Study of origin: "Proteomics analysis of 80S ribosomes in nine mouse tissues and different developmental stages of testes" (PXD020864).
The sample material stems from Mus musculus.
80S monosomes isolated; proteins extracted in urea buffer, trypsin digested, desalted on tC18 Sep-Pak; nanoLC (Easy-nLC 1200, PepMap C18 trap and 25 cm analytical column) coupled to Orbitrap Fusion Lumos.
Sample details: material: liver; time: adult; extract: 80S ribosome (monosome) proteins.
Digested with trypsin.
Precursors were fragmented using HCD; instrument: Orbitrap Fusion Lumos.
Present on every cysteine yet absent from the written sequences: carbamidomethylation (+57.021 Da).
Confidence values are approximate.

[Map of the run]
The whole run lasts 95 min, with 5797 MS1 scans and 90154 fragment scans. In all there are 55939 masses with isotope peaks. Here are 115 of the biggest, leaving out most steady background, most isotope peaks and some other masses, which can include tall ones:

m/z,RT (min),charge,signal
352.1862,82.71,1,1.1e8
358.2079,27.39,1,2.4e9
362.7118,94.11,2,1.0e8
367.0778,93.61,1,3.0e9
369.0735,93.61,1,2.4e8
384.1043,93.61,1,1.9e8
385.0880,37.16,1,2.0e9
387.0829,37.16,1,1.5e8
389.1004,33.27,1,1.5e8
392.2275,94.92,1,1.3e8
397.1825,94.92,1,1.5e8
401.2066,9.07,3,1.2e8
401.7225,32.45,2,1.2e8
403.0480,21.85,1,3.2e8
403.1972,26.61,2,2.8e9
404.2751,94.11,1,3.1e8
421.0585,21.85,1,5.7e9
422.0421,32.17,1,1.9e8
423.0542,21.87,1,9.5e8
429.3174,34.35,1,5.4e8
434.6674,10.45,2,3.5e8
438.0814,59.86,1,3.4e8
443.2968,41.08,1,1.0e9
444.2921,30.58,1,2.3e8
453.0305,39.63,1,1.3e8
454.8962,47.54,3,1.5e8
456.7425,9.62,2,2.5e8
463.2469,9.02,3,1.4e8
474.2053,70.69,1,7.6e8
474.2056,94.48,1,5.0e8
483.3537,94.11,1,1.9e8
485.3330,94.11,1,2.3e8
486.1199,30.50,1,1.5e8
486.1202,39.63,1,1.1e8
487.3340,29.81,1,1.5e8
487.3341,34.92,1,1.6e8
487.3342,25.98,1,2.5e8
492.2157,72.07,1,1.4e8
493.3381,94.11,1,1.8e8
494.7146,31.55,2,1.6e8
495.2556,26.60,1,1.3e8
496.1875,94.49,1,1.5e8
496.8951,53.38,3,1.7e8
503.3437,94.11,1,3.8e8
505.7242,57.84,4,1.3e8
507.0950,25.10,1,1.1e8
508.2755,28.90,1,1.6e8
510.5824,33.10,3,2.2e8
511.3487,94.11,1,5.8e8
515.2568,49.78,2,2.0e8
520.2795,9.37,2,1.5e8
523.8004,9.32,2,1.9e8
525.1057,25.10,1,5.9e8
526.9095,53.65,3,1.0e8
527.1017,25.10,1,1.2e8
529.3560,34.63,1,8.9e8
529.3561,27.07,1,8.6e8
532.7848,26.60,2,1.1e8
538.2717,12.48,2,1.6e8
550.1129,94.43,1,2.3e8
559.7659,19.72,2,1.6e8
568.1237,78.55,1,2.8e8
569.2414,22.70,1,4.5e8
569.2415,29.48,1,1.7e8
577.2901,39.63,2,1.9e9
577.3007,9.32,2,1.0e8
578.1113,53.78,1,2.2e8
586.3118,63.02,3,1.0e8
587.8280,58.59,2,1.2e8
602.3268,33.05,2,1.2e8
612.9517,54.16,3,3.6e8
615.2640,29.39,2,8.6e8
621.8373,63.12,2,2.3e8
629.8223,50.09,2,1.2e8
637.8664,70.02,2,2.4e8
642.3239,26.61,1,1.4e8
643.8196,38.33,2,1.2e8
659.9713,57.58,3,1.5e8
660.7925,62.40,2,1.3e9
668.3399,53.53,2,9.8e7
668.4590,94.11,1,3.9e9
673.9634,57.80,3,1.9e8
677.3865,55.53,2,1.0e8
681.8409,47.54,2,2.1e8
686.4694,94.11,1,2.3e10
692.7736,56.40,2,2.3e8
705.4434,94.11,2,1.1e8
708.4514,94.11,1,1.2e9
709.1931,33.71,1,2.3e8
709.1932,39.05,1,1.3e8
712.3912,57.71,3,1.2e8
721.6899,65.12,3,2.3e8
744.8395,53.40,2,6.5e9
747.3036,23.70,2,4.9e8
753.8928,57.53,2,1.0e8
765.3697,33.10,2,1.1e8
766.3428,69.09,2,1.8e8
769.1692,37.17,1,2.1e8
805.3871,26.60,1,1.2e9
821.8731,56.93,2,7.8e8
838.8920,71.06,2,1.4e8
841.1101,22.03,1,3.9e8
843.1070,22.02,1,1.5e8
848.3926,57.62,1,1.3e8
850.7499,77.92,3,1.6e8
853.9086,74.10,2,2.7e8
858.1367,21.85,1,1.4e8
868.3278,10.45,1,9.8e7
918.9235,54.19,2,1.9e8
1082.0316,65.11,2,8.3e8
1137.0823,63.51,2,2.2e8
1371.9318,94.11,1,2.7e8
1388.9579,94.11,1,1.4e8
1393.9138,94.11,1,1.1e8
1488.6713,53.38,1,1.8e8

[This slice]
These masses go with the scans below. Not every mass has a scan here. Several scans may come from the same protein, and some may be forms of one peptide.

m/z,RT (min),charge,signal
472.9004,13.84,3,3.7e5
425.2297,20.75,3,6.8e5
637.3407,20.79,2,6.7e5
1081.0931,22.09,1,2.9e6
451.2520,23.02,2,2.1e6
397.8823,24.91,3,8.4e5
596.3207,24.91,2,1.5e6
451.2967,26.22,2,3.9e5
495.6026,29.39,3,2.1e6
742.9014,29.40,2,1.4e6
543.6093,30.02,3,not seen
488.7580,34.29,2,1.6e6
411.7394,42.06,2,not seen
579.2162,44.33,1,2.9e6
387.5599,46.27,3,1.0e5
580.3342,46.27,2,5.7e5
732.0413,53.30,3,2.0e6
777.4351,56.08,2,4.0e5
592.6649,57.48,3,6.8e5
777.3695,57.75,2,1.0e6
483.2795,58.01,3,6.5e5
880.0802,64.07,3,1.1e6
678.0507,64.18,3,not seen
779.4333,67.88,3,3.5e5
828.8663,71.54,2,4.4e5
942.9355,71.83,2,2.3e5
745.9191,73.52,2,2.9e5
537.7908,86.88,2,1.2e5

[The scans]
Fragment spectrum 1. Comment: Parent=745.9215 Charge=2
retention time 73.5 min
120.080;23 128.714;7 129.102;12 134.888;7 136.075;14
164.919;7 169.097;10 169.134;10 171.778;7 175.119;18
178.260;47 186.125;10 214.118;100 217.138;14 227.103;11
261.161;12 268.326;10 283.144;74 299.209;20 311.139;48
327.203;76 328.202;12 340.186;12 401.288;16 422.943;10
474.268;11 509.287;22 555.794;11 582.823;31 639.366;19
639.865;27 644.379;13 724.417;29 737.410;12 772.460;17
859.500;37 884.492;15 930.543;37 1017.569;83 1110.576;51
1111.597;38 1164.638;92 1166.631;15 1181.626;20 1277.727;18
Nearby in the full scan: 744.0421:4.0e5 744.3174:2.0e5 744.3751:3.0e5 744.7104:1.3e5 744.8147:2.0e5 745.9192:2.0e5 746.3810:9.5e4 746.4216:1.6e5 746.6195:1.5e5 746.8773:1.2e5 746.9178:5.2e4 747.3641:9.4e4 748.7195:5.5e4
Assigned peaks:
y1 175.119
y3 401.288
y5 644.379
y7 859.500
y8 930.543
y9 1017.569
y9++ 509.287
y10 1164.638
y10++ 582.823
y11 1277.727
y11++ 639.366
b2 214.118
b3 327.203
b4 474.268
a2 186.125
a3 299.209
parent-NH3++ 737.410
int(LF) 261.161
F immonium 120.080
y11++ isotope 639.865
Suggested sequence: (carb)-GLLFSASKQDLLR
Reliability: probable, 85%
Alternative assignments: another sequence or form (unlikely, 15%)

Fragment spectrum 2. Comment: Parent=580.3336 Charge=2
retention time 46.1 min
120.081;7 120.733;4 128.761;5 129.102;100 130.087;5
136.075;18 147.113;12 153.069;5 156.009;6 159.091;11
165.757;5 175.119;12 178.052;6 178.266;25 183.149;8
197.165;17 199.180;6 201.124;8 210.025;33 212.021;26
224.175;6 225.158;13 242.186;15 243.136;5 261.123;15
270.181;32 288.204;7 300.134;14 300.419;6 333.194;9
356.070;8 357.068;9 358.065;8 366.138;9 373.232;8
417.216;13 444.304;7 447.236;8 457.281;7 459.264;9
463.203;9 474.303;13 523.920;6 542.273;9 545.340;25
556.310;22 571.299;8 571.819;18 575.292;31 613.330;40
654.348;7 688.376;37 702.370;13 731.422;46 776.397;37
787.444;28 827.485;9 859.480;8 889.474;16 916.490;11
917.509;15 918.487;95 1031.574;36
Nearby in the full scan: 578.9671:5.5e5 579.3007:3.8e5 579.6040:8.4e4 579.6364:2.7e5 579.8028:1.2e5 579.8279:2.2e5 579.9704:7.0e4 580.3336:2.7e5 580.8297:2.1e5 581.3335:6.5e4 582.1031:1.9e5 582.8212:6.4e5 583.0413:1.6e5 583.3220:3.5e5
Assigned peaks:
y1 147.113
y2 333.194
y3 447.236
y5 575.292
y6 688.376
y7 787.444
y8 918.487
y9 1031.574
b2 242.186
b3 373.232
b8 827.485
y1-H2O 129.102
y1-NH3 130.087
b2-H2O 224.175
b2-NH3 225.158
parent-NH3++ 571.819
int(VLG) 270.181
int(IMVL) 457.281
W immonium 159.091
Suggested sequence: KIMVLGANWK
Reliability: confident, 99%
Alternative assignments: none close

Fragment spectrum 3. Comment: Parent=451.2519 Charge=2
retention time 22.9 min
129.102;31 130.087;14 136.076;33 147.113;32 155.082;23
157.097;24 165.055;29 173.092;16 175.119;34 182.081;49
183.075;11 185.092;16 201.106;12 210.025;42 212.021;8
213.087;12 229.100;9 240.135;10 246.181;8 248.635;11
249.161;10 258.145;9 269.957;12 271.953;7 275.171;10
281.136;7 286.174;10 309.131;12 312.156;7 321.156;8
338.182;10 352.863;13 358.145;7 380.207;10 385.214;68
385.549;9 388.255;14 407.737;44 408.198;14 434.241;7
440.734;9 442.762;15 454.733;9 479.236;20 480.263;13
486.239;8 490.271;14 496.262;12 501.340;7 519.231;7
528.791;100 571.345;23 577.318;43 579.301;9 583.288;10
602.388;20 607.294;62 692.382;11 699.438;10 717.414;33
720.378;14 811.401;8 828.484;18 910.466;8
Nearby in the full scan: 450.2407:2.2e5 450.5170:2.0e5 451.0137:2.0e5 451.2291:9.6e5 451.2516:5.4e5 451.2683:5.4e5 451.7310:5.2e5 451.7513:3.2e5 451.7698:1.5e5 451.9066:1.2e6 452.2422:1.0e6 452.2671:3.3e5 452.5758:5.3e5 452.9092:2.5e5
Assigned peaks:
y1 147.113
y2 275.171
y3 388.255
y4 501.340
y5 602.388
y6 717.414
y7++ 407.737
b2 185.092
y1-H2O 129.102
y1-NH3 130.087
y2-NH3 258.145
a2 157.097
Suggested sequence: SPDTILQK
Reliability: confident, 99%
Alternative assignments: none close

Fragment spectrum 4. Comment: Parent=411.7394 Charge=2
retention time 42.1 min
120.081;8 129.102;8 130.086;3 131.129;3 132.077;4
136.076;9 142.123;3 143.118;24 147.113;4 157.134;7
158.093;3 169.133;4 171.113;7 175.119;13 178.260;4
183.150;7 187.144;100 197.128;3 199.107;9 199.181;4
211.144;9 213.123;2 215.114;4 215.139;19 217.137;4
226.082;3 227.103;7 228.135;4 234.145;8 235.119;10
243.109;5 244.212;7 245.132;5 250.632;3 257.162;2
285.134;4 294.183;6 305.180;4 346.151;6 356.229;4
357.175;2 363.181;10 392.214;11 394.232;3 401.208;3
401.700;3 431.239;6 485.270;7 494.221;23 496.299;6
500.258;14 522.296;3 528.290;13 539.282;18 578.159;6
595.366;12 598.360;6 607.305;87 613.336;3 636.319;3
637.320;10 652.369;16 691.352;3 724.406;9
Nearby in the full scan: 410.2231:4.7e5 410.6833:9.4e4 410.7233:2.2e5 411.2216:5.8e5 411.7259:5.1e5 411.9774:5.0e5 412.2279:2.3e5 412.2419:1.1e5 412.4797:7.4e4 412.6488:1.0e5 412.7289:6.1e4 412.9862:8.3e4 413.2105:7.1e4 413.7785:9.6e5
Assigned peaks:
y1 147.113
y2 234.145
y3 305.180
y4 392.214
y5 539.282
y6 652.369
b2 171.113
y1-H2O 129.102
y1-NH3 130.086
a2 143.118
F immonium 120.081
Suggested sequence: GLLFSASK
Reliability: confident, 99%
Alternative assignments: none close

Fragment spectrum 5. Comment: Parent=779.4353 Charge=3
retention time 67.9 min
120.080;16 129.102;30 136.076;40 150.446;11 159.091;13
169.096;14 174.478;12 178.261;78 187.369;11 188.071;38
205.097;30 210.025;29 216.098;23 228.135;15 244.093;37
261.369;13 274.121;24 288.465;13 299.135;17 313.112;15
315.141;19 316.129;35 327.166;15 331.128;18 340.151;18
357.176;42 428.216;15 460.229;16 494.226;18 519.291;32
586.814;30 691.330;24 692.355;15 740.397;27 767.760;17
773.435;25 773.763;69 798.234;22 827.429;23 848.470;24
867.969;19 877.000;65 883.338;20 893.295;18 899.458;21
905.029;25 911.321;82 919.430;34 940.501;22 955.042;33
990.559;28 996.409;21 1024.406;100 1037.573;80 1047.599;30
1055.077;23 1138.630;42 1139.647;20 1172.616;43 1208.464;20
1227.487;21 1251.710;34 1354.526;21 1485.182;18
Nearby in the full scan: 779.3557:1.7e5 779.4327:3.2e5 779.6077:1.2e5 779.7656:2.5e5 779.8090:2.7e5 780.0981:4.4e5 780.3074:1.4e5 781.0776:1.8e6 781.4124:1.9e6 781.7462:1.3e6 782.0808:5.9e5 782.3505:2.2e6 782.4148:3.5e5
Assigned peaks:
y6 740.397
y7 827.429
y9 1037.573
y9++ 519.291
y10 1138.630
y11 1251.710
y17++ 955.042
y18++ 990.559
b2 244.093
b3 357.176
b4 428.216
b3-NH3 340.151
a2 216.098
parent-H2O+++ 773.435
parent-NH3+++ 773.763
Suggested sequence: QDLATLDVTKLTPLSHEVISR
Reliability: probable, 90%
Alternative assignments: none close

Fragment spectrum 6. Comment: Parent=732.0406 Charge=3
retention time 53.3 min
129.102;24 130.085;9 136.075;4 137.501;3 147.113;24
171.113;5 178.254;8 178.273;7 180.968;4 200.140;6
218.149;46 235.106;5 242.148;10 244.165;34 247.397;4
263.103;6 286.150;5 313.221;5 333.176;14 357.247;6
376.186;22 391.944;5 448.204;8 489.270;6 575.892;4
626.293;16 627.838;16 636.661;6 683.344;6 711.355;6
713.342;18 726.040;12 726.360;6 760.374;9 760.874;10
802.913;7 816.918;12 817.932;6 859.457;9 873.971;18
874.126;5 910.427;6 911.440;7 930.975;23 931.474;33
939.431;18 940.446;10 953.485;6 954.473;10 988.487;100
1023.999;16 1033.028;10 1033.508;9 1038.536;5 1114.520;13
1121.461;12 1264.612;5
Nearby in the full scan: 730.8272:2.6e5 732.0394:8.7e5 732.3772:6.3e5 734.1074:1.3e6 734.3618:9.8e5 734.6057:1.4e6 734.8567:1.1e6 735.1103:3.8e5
Assigned peaks:
y1 147.113
y2 218.149
y3 333.176
y4 448.204
y11++ 627.838
y17++ 954.473
y17+++ 636.661
b8 940.446
b13++ 760.874
b15++ 873.971
b16++ 931.474
y1-H2O 129.102
y1-NH3 130.085
y2-H2O 200.140
parent-H2O+++ 726.040
parent-NH3+++ 726.360
Suggested sequence: (carb)-SRPCGLPEPVRNNLIDDAK
Reliability: unlikely, 25%
Alternative assignments: another sequence or form (likely, 75%)

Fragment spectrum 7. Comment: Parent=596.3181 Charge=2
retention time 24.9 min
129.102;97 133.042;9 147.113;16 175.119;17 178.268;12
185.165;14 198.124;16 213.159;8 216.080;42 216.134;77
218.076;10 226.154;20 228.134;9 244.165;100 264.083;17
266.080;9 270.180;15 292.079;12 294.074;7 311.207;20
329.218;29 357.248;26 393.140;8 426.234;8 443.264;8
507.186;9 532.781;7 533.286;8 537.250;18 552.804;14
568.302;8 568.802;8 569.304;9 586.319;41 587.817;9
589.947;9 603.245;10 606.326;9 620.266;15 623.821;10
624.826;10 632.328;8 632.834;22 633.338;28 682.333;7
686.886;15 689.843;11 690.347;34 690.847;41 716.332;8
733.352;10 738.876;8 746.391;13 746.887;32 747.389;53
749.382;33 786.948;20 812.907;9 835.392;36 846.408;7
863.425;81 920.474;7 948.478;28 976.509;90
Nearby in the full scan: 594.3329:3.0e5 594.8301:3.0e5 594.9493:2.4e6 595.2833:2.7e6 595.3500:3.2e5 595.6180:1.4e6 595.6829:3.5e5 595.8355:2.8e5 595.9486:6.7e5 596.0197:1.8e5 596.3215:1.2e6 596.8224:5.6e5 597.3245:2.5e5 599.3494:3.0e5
Assigned peaks:
y1 147.113
y2 244.165
y3 357.248
y6 586.319
y7 749.382
y8 863.425
y9 976.509
y10++ 552.804
b2 216.134
b3 329.218
b4 443.264
b5 606.326
b8 835.392
b9 948.478
y1-H2O 129.102
y2-H2O 226.154
b2-H2O 198.124
b3-H2O 311.207
b4-NH3 426.234
int(IN) 228.134
int(YGGD) 393.140
Suggested sequence: SKINYGGDIPK
Reliability: probable, 90%
Alternative assignments: none close

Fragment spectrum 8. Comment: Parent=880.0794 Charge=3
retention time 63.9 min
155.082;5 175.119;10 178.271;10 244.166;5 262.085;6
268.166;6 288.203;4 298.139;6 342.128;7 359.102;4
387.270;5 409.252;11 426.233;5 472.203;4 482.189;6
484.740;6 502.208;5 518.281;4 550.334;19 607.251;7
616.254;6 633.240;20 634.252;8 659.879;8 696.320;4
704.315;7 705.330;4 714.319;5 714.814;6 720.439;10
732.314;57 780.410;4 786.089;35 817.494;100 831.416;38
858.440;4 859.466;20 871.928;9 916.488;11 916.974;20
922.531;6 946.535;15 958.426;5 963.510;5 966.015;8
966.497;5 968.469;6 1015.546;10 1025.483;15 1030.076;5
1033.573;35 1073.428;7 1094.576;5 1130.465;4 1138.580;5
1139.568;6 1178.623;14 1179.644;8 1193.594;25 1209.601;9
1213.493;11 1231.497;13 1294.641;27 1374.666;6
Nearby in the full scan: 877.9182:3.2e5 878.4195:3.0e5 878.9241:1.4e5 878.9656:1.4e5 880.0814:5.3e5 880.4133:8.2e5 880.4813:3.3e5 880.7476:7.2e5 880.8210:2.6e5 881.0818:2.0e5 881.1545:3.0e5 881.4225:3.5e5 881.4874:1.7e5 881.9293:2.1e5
Assigned peaks:
y1 175.119
y2 288.203
y3 387.270
y4 550.334
y6 720.439
y7 817.494
y7++ 409.252
y8 946.535
y9 1033.573
y10 1193.594
y11 1294.641
b4 502.208
b5 633.240
b6 732.314
b8 958.426
b9 1073.428
b10 1130.465
b11 1231.497
b11++ 616.254
y9-H2O 1015.546
b11-H2O 1213.493
b11-H2O++ 607.251
b13-H2O++ 714.319
b13-NH3++ 714.814
a6 704.315
int(PG) 155.082
int(TC) 262.085
int(PGI) 268.166
int(PED) 342.128
Suggested sequence: YNSHMVPEDGTLTCSEPGIYVLR
Reliability: confident, 99%
Alternative assignments: none close

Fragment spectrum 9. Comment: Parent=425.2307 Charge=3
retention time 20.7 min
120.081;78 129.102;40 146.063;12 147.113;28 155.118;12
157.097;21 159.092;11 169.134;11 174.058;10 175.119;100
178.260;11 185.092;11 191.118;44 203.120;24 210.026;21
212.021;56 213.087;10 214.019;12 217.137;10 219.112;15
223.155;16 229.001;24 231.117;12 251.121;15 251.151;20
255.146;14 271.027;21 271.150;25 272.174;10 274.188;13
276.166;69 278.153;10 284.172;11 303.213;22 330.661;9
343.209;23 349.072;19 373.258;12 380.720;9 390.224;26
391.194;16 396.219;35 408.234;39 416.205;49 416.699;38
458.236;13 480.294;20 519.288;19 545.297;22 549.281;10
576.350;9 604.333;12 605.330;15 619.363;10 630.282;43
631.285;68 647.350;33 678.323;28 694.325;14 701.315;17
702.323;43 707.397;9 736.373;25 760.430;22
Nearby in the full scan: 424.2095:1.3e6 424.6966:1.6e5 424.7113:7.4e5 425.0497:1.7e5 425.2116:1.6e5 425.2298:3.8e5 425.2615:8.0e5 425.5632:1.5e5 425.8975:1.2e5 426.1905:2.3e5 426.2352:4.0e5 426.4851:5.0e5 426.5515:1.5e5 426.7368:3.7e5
Relative to scan 3, the neutral mass is about 372.18 Da heavier. Shared peaks include scan 3's b2. Shifted by that mass: scan 3's y1 to 519.288 (y4 here), y2 to 647.350 (y5 here), y3 to 760.430 (y6 here).
Assigned peaks:
y1 175.119
y2 276.166
y3 391.194
y4 519.288
y5 647.350
y6 760.430
y6++ 380.720
y9++ 545.297
y10+++ 396.219
b2 185.092
a2 157.097
Suggested sequence: SPDTILQKDTR
Reliability: confident, 99%
Alternative assignments: none close

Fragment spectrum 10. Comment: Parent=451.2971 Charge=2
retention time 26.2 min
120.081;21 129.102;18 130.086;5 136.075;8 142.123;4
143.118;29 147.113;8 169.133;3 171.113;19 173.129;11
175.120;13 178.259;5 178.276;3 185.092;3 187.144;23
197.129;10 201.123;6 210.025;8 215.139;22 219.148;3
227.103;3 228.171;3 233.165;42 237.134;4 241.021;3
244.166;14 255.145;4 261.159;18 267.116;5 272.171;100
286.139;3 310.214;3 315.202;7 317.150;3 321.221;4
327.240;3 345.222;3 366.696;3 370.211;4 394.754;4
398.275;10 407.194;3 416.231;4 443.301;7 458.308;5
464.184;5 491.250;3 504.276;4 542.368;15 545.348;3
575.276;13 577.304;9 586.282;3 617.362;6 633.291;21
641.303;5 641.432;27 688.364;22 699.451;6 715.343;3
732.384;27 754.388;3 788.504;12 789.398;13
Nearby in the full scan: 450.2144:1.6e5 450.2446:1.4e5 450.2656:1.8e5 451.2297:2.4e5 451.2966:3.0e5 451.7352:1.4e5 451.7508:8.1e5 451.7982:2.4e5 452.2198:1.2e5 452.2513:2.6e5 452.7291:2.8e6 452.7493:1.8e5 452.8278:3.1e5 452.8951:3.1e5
Assigned peaks:
y1 147.113
y2 244.166
y3 315.202
y4 443.301
y5 542.368
y6 641.432
y6++ 321.221
y7 788.504
y7++ 394.754
b2 261.159
y1-H2O 129.102
y1-NH3 130.086
a2 233.165
int(VVK) 327.240
int(VVKA) 398.275
F immonium 120.081
Suggested sequence: LFVVKAPK
Reliability: confident, 99%
Alternative assignments: none close

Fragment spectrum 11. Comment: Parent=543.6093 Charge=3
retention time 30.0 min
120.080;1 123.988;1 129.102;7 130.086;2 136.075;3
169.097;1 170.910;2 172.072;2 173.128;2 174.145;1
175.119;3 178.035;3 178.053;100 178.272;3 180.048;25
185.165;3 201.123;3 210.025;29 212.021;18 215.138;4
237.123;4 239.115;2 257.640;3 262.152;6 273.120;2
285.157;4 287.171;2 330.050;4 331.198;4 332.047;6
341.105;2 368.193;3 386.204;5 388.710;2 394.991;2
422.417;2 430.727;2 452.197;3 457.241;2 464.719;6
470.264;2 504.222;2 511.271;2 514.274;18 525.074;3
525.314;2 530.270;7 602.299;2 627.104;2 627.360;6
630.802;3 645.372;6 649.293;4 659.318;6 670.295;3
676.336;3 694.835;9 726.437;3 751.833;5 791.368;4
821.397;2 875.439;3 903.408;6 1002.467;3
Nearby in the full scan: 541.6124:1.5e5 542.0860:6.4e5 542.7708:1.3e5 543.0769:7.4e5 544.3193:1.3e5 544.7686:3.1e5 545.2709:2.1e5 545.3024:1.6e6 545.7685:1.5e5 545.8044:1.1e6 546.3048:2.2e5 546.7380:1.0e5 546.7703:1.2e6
Assigned peaks:
y1 175.119
y4 514.274
y4++ 257.640
y5 627.360
y6 726.437
b8 903.408
b8++ 452.197
b9 1002.467
Suggested sequence: QRAGEMTEVLPNQR
Reliability: probable, 90%
Alternative assignments: none close

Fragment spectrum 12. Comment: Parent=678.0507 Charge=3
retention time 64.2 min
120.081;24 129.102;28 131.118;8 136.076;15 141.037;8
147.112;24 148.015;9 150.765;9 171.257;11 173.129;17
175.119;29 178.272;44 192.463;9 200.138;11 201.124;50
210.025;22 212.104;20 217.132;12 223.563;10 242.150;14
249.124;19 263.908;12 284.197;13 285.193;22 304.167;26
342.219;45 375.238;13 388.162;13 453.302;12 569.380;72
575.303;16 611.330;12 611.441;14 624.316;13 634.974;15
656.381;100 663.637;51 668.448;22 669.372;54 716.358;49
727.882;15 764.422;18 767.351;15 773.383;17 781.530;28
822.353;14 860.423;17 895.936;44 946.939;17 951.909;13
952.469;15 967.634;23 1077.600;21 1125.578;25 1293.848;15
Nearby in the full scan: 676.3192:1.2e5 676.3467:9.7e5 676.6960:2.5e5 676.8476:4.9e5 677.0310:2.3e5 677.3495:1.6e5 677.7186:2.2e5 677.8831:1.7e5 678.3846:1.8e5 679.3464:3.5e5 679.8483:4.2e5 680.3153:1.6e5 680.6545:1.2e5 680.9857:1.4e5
Assigned peaks:
y1 175.119
y5 569.380
y5++ 285.193
y6 668.448
y7 781.530
y9 967.634
b3 388.162
F immonium 120.081
Y immonium 136.076
Suggested sequence: YSHLSSNKFSVLVPLLAR at M+1
Reliability: probable, 90%
Alternative assignments: none close

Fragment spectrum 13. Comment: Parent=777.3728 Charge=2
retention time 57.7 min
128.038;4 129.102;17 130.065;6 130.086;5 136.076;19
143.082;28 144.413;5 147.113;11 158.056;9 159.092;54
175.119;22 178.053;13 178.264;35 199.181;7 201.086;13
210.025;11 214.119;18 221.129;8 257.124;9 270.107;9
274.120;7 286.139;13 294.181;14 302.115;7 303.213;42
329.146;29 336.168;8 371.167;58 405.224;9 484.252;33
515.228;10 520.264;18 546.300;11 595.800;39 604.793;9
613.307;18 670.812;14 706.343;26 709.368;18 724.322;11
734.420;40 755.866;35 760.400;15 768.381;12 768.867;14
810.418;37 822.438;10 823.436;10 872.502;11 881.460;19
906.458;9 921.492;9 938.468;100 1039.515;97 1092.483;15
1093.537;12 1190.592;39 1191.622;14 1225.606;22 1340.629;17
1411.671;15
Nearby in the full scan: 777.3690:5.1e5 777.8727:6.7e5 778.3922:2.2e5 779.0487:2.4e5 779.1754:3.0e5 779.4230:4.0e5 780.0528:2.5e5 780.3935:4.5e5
Assigned peaks:
y1 175.119
y2 303.213
y4 546.300
y5 709.368
y6 810.418
y7 881.460
y8 938.468
y9 1039.515
y9++ 520.264
y10 1225.606
y10++ 613.307
y11 1340.629
y11++ 670.812
y12 1411.671
y12++ 706.343
b1 143.082
b2 214.119
b3 329.146
b4 515.228
y10-NH3++ 604.793
parent-NH3++ 768.867
int(DW-CO) 274.120
int(DW) 302.115
Y immonium 136.076
W immonium 159.092
Suggested sequence: (carb)-VADWTGATYQDKR
Reliability: probable, 85%
Alternative assignments: another sequence or form (unlikely, 15%)

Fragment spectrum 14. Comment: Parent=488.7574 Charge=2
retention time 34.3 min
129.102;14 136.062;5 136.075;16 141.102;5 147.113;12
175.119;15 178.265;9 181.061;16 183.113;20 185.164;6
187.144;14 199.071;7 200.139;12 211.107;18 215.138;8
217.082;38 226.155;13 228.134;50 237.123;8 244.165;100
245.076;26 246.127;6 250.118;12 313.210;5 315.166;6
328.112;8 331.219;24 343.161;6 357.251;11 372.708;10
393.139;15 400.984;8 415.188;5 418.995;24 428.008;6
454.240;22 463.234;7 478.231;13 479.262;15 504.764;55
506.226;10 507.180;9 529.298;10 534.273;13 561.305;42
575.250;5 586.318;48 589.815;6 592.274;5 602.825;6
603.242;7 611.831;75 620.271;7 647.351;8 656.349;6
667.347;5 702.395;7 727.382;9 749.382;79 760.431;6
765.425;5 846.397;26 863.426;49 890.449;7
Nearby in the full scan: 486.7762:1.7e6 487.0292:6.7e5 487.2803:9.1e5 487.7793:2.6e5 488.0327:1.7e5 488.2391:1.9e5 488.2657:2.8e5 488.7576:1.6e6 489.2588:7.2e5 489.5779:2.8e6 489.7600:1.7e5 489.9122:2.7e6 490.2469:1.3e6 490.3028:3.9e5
Relative to scan 7, the neutral mass is about 215.12 Da lighter. Recurring here: that scan's y1, y2, y3, y6, y7 and y8. Shifted by that mass: scan 7's b8 to 620.271 (b6 here).
Assigned peaks:
y1 147.113
y2 244.165
y3 357.251
y5 529.298
y6 586.318
y7 749.382
y8 863.426
b2 228.134
b6 620.271
y1-H2O 129.102
y2-H2O 226.155
y8-NH3 846.397
b2-NH3 211.107
b6-NH3 603.242
a2 200.139
a6 592.274
int(GGDI) 343.161
int(YGGD) 393.139
Y immonium 136.075
Suggested sequence: INYGGDIPK
Reliability: confident, 98%
Alternative assignments: none close

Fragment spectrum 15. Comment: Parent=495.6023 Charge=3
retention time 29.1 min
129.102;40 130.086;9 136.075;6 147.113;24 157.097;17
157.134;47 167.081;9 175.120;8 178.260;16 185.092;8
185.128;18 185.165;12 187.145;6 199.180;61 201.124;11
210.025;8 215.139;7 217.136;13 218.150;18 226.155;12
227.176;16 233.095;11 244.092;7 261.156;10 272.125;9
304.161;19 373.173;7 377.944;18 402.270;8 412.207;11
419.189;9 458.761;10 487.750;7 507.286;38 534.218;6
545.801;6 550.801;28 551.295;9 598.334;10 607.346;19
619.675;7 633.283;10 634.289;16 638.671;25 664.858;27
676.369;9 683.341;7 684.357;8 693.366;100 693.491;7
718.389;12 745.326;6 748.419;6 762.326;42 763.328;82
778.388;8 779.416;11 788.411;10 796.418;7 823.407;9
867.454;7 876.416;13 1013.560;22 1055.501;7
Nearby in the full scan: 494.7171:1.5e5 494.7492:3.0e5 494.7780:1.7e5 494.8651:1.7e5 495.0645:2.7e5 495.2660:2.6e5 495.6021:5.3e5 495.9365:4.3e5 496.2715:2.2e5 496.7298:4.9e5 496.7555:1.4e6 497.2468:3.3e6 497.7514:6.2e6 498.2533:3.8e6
Assigned peaks:
y1 147.113
y2 218.150
y4 402.270
y7 788.411
y8++ 458.761
y9 1013.560
y9++ 507.286
y10++ 550.801
y11++ 607.346
y12++ 664.858
y13++ 693.366
b2 157.097
b3 272.125
y1-NH3 130.086
y2-NH3 201.124
y11-H2O++ 598.334
y13-H2O++ 684.357
a2 129.102
int(GDLS) 373.173
Suggested sequence: VGDLSPKQEEALAK
Reliability: confident, 99%
Alternative assignments: none close

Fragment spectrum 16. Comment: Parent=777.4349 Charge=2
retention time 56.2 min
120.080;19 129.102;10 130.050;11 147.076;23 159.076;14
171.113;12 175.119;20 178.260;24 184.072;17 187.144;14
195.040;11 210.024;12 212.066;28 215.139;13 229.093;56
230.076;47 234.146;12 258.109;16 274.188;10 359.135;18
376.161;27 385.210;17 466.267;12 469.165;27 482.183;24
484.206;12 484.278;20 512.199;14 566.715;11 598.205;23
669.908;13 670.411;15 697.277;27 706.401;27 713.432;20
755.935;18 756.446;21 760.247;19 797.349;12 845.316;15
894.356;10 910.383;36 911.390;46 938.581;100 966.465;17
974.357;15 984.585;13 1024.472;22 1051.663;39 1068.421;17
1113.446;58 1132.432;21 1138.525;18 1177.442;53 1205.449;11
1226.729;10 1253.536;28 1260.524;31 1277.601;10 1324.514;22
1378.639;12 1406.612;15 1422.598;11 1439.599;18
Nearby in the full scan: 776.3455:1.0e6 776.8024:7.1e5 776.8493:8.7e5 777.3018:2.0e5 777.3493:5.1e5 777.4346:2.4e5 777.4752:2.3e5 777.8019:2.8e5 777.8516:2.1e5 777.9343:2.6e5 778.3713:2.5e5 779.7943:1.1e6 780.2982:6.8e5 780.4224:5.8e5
Assigned peaks:
y2 234.146
y9 984.585
y11 1226.729
y13++ 706.401
y1-H2O 129.102
y9-NH3++ 484.278
Suggested sequence: (carb)-VGQEIEVRPGIVSK
Reliability: unlikely, 25%
Alternative assignments: another sequence or form (likely, 75%)

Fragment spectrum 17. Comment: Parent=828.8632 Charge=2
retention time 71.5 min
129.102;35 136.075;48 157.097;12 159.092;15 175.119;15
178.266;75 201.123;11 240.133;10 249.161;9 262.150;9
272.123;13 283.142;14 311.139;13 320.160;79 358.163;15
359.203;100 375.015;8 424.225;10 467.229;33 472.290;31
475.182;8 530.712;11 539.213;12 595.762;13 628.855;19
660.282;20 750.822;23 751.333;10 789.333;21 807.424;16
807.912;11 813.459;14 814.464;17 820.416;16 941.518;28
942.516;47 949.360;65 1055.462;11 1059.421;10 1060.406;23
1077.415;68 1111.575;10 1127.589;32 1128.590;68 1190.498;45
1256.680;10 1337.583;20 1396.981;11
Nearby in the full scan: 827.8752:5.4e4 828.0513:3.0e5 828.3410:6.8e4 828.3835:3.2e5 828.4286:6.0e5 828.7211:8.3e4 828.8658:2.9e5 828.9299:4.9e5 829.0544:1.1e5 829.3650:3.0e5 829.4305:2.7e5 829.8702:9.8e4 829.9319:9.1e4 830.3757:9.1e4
Assigned peaks:
y1 175.119
y2 262.150
y5 660.282
y6 789.333
y7 949.360
y7++ 475.182
y8 1077.415
y8++ 539.213
y9 1190.498
y9++ 595.762
y10 1337.583
y11++ 750.822
b1 157.097
b2 320.160
b3 467.229
y8-H2O 1059.421
y8-NH3 1060.406
a1 129.102
int(YF-CO) 283.142
int(YF) 311.139
int(YFL) 424.225
Y immonium 136.075
Suggested sequence: (carb)-LYFLQCETCHSR
Reliability: probable, 85%
Alternative assignments: another sequence or form (unlikely, 15%)

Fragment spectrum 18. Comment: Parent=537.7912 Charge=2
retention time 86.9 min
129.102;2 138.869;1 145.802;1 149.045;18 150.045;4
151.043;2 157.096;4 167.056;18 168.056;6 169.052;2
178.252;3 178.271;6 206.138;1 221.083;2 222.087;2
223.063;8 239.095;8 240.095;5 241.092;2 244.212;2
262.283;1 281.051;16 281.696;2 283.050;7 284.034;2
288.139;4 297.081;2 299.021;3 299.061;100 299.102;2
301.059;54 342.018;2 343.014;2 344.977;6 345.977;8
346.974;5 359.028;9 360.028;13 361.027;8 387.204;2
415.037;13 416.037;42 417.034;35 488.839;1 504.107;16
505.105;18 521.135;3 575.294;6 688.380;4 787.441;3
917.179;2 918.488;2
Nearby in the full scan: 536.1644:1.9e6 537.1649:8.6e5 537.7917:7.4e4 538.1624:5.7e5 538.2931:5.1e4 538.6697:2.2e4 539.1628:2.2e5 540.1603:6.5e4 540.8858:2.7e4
Assigned peaks:
y5 575.294
y6 688.380
y7 787.441
y8 918.488
b1 157.096
b2 288.139
b3 387.204
a1 129.102
Suggested sequence: (carb)-IMVLGANWK
Reliability: possible, 40%
Alternative assignments: another sequence or form (possible, 60%)

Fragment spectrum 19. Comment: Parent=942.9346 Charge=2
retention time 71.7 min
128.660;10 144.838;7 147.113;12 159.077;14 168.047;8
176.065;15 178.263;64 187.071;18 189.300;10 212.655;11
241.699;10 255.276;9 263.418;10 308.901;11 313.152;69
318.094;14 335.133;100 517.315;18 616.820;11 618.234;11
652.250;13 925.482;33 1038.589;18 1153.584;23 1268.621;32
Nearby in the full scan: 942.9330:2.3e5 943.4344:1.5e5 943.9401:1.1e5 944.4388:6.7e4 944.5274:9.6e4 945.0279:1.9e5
Assigned peaks:
y1 147.113
y4 517.315
y7 925.482
y8 1038.589
y9 1153.584
y10 1268.621
b2 187.071
a2 159.077
int(SDD) 318.094
Suggested sequence: DASDDLDDLNFFNQKK
Reliability: probable, 90%
Alternative assignments: none close

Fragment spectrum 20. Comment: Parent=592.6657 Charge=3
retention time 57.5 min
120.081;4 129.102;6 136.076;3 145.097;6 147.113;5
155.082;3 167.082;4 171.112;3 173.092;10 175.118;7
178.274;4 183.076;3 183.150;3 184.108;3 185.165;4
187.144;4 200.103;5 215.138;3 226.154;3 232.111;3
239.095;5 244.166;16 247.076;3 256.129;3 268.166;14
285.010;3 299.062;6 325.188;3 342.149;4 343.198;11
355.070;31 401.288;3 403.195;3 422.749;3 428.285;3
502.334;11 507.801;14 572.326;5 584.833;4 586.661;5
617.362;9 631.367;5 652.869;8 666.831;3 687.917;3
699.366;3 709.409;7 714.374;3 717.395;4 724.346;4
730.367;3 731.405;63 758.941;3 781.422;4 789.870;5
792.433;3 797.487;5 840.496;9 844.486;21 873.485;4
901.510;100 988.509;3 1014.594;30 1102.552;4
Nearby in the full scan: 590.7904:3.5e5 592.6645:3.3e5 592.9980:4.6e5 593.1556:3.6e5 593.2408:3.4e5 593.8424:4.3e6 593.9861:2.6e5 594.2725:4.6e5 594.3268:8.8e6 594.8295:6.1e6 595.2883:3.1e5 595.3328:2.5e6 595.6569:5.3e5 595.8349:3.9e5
Assigned peaks:
y1 147.113
y2 244.166
y8 840.496
y12++ 652.869
y13++ 709.409
y14++ 758.941
y1-H2O 129.102
y2-H2O 226.154
b3-NH3 342.149
b7-H2O 781.422
a2 232.111
parent-H2O+++ 586.661
Suggested sequence: QMVIDVLHPGK(carb)ATVPK
Reliability: unlikely, 35%
Alternative assignments: another sequence or form (likely, 65%)

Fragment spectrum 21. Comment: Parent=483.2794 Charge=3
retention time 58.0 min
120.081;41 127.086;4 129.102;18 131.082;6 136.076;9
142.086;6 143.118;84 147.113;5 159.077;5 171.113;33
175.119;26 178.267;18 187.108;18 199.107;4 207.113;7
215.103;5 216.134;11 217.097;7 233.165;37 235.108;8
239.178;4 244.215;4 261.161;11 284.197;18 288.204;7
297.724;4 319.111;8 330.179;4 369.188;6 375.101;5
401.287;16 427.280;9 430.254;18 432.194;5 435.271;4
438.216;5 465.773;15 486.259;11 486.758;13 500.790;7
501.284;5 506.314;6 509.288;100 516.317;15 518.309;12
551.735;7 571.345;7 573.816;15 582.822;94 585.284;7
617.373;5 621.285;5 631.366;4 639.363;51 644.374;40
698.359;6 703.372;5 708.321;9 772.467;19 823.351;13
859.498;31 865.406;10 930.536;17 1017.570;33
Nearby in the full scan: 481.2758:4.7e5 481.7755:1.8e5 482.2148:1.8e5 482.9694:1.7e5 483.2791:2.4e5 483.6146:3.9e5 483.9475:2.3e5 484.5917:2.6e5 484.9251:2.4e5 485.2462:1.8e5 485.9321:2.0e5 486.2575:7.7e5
Relative to scan 1, this peptide measures about 43.01 Da lighter. Shared peaks include that scan's y3, y5, y7, y8, y9, y9++, y10++ and y11++. Shifted by that mass: scan 1's b3 to 284.197.
Assigned peaks:
y1 175.119
y2 288.204
y3 401.287
y4 516.317
y5 644.374
y6 772.467
y7 859.498
y7++ 430.254
y8 930.536
y8++ 465.773
y9 1017.570
y9++ 509.288
y10++ 582.822
y11++ 639.363
b2 171.113
b3 284.197
y10-H2O++ 573.816
a2 143.118
int(SA-CO) 131.082
int(SA) 159.077
int(FS-CO) 207.113
int(SK) 216.134
int(FS-H2O) 217.097
int(LF-CO) 233.165
int(FS) 235.108
int(LF) 261.161
F immonium 120.081
Suggested sequence: GLLFSASKQDLLR
Reliability: confident, 99%
Alternative assignments: none close

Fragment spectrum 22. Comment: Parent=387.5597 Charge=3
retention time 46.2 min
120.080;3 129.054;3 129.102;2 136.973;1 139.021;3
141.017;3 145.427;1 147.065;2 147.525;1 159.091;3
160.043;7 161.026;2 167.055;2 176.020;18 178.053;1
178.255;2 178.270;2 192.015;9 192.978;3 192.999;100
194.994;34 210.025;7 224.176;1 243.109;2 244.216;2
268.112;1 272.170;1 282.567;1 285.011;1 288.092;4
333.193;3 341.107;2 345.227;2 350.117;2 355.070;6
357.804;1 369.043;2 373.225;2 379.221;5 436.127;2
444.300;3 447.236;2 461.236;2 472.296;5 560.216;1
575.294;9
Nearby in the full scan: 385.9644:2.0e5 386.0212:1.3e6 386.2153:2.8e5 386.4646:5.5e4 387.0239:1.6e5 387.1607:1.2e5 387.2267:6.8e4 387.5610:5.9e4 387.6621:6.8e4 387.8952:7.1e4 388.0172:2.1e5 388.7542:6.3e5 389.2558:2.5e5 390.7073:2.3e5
Assigned peaks:
y2 333.193
y3 447.236
y5 575.294
b3 373.225
b4 472.296
y1-H2O 129.102
b2-H2O 224.176
a4 444.300
W immonium 159.091
Suggested sequence: KIMVLGANWK at M+1
Reliability: likely, 75%
Alternative assignments: another sequence or form (unlikely, 25%)

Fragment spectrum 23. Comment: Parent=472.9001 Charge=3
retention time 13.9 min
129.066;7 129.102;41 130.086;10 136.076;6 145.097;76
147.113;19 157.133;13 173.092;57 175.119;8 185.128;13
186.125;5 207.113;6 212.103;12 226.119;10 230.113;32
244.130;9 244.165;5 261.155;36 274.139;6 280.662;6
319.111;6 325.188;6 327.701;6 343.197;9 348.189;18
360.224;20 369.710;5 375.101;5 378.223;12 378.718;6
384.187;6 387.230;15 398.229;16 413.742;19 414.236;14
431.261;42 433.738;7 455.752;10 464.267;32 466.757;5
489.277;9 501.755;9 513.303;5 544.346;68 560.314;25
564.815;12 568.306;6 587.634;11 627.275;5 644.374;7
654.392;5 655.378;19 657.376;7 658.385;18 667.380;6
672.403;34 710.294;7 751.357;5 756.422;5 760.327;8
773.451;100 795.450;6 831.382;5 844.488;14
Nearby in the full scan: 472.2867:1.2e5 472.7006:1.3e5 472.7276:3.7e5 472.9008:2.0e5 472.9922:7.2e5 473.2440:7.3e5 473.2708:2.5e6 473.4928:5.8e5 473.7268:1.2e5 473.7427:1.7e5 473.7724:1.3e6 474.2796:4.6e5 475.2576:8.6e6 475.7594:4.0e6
Assigned peaks: no assignments
Suggested sequence: unidentified

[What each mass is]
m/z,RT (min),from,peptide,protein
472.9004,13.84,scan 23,unknown,-
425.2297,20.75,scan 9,SPDTILQKDTR,Eif2s2
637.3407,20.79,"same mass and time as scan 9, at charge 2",SPDTILQKDTR,Eif2s2
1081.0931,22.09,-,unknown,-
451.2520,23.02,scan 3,SPDTILQK,Eif2s2
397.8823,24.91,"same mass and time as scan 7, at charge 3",SKINYGGDIPK,Sec14l2
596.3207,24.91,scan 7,SKINYGGDIPK,Sec14l2
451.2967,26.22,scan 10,LFVVKAPK,Sec14l2
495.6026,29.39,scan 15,VGDLSPKQEEALAK,Sec14l2
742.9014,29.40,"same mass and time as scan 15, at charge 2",VGDLSPKQEEALAK,Sec14l2
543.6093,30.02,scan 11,QRAGEMTEVLPNQR,Sec14l2
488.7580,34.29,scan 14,INYGGDIPK,Sec14l2
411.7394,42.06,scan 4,GLLFSASK,Sec14l2
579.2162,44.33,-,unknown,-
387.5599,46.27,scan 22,KIMVLGANWK at M+1 (uncertain),"Sec14l2, if the peptide is right"
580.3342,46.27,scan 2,KIMVLGANWK,Sec14l2
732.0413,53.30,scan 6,(carb)-SRPCGLPEPVRNNLIDDAK (only a guess),"Nudt7, if the peptide is right"
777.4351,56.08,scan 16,(carb)-VGQEIEVRPGIVSK (only a guess),"Eif2s3x (or a close relative), if the peptide is right"
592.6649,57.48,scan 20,QMVIDVLHPGK(carb)ATVPK (only a guess),"Rps24, if the peptide is right"
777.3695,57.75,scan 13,(carb)-VADWTGATYQDKR,Eif3d
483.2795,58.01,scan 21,GLLFSASKQDLLR,Sec14l2
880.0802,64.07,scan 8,YNSHMVPEDGTLTCSEPGIYVLR,Sec14l2
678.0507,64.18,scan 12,YSHLSSNKFSVLVPLLAR at M+1,Nudt7
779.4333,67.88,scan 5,QDLATLDVTKLTPLSHEVISR,Eif2s3x
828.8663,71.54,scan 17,(carb)-LYFLQCETCHSR,Eif2s2
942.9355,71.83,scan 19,DASDDLDDLNFFNQKK,Eif2s2
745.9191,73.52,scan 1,(carb)-GLLFSASKQDLLR,Sec14l2
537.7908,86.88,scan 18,(carb)-IMVLGANWK (only a guess),"Sec14l2, if the peptide is right"

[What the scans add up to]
- Scans 1, 2, 4, 7, 8, 10, 11, 14, 15 and 21: 9 peptides of SEC14-like protein 2 (Sec14l2, Q99J08). These scans cover residues 5-18, 110-122, 189-196, 216-225, 256-266 and 328-364 of its 403 residues. Scans 18 and 22 may belong here too.
- Scans 3, 9, 17 and 19: 4 peptides of Eukaryotic translation initiation factor 2 subunit 2 (Eif2s2, Q99L45). These scans cover residues 65-80 and 284-306 of its 331 residues.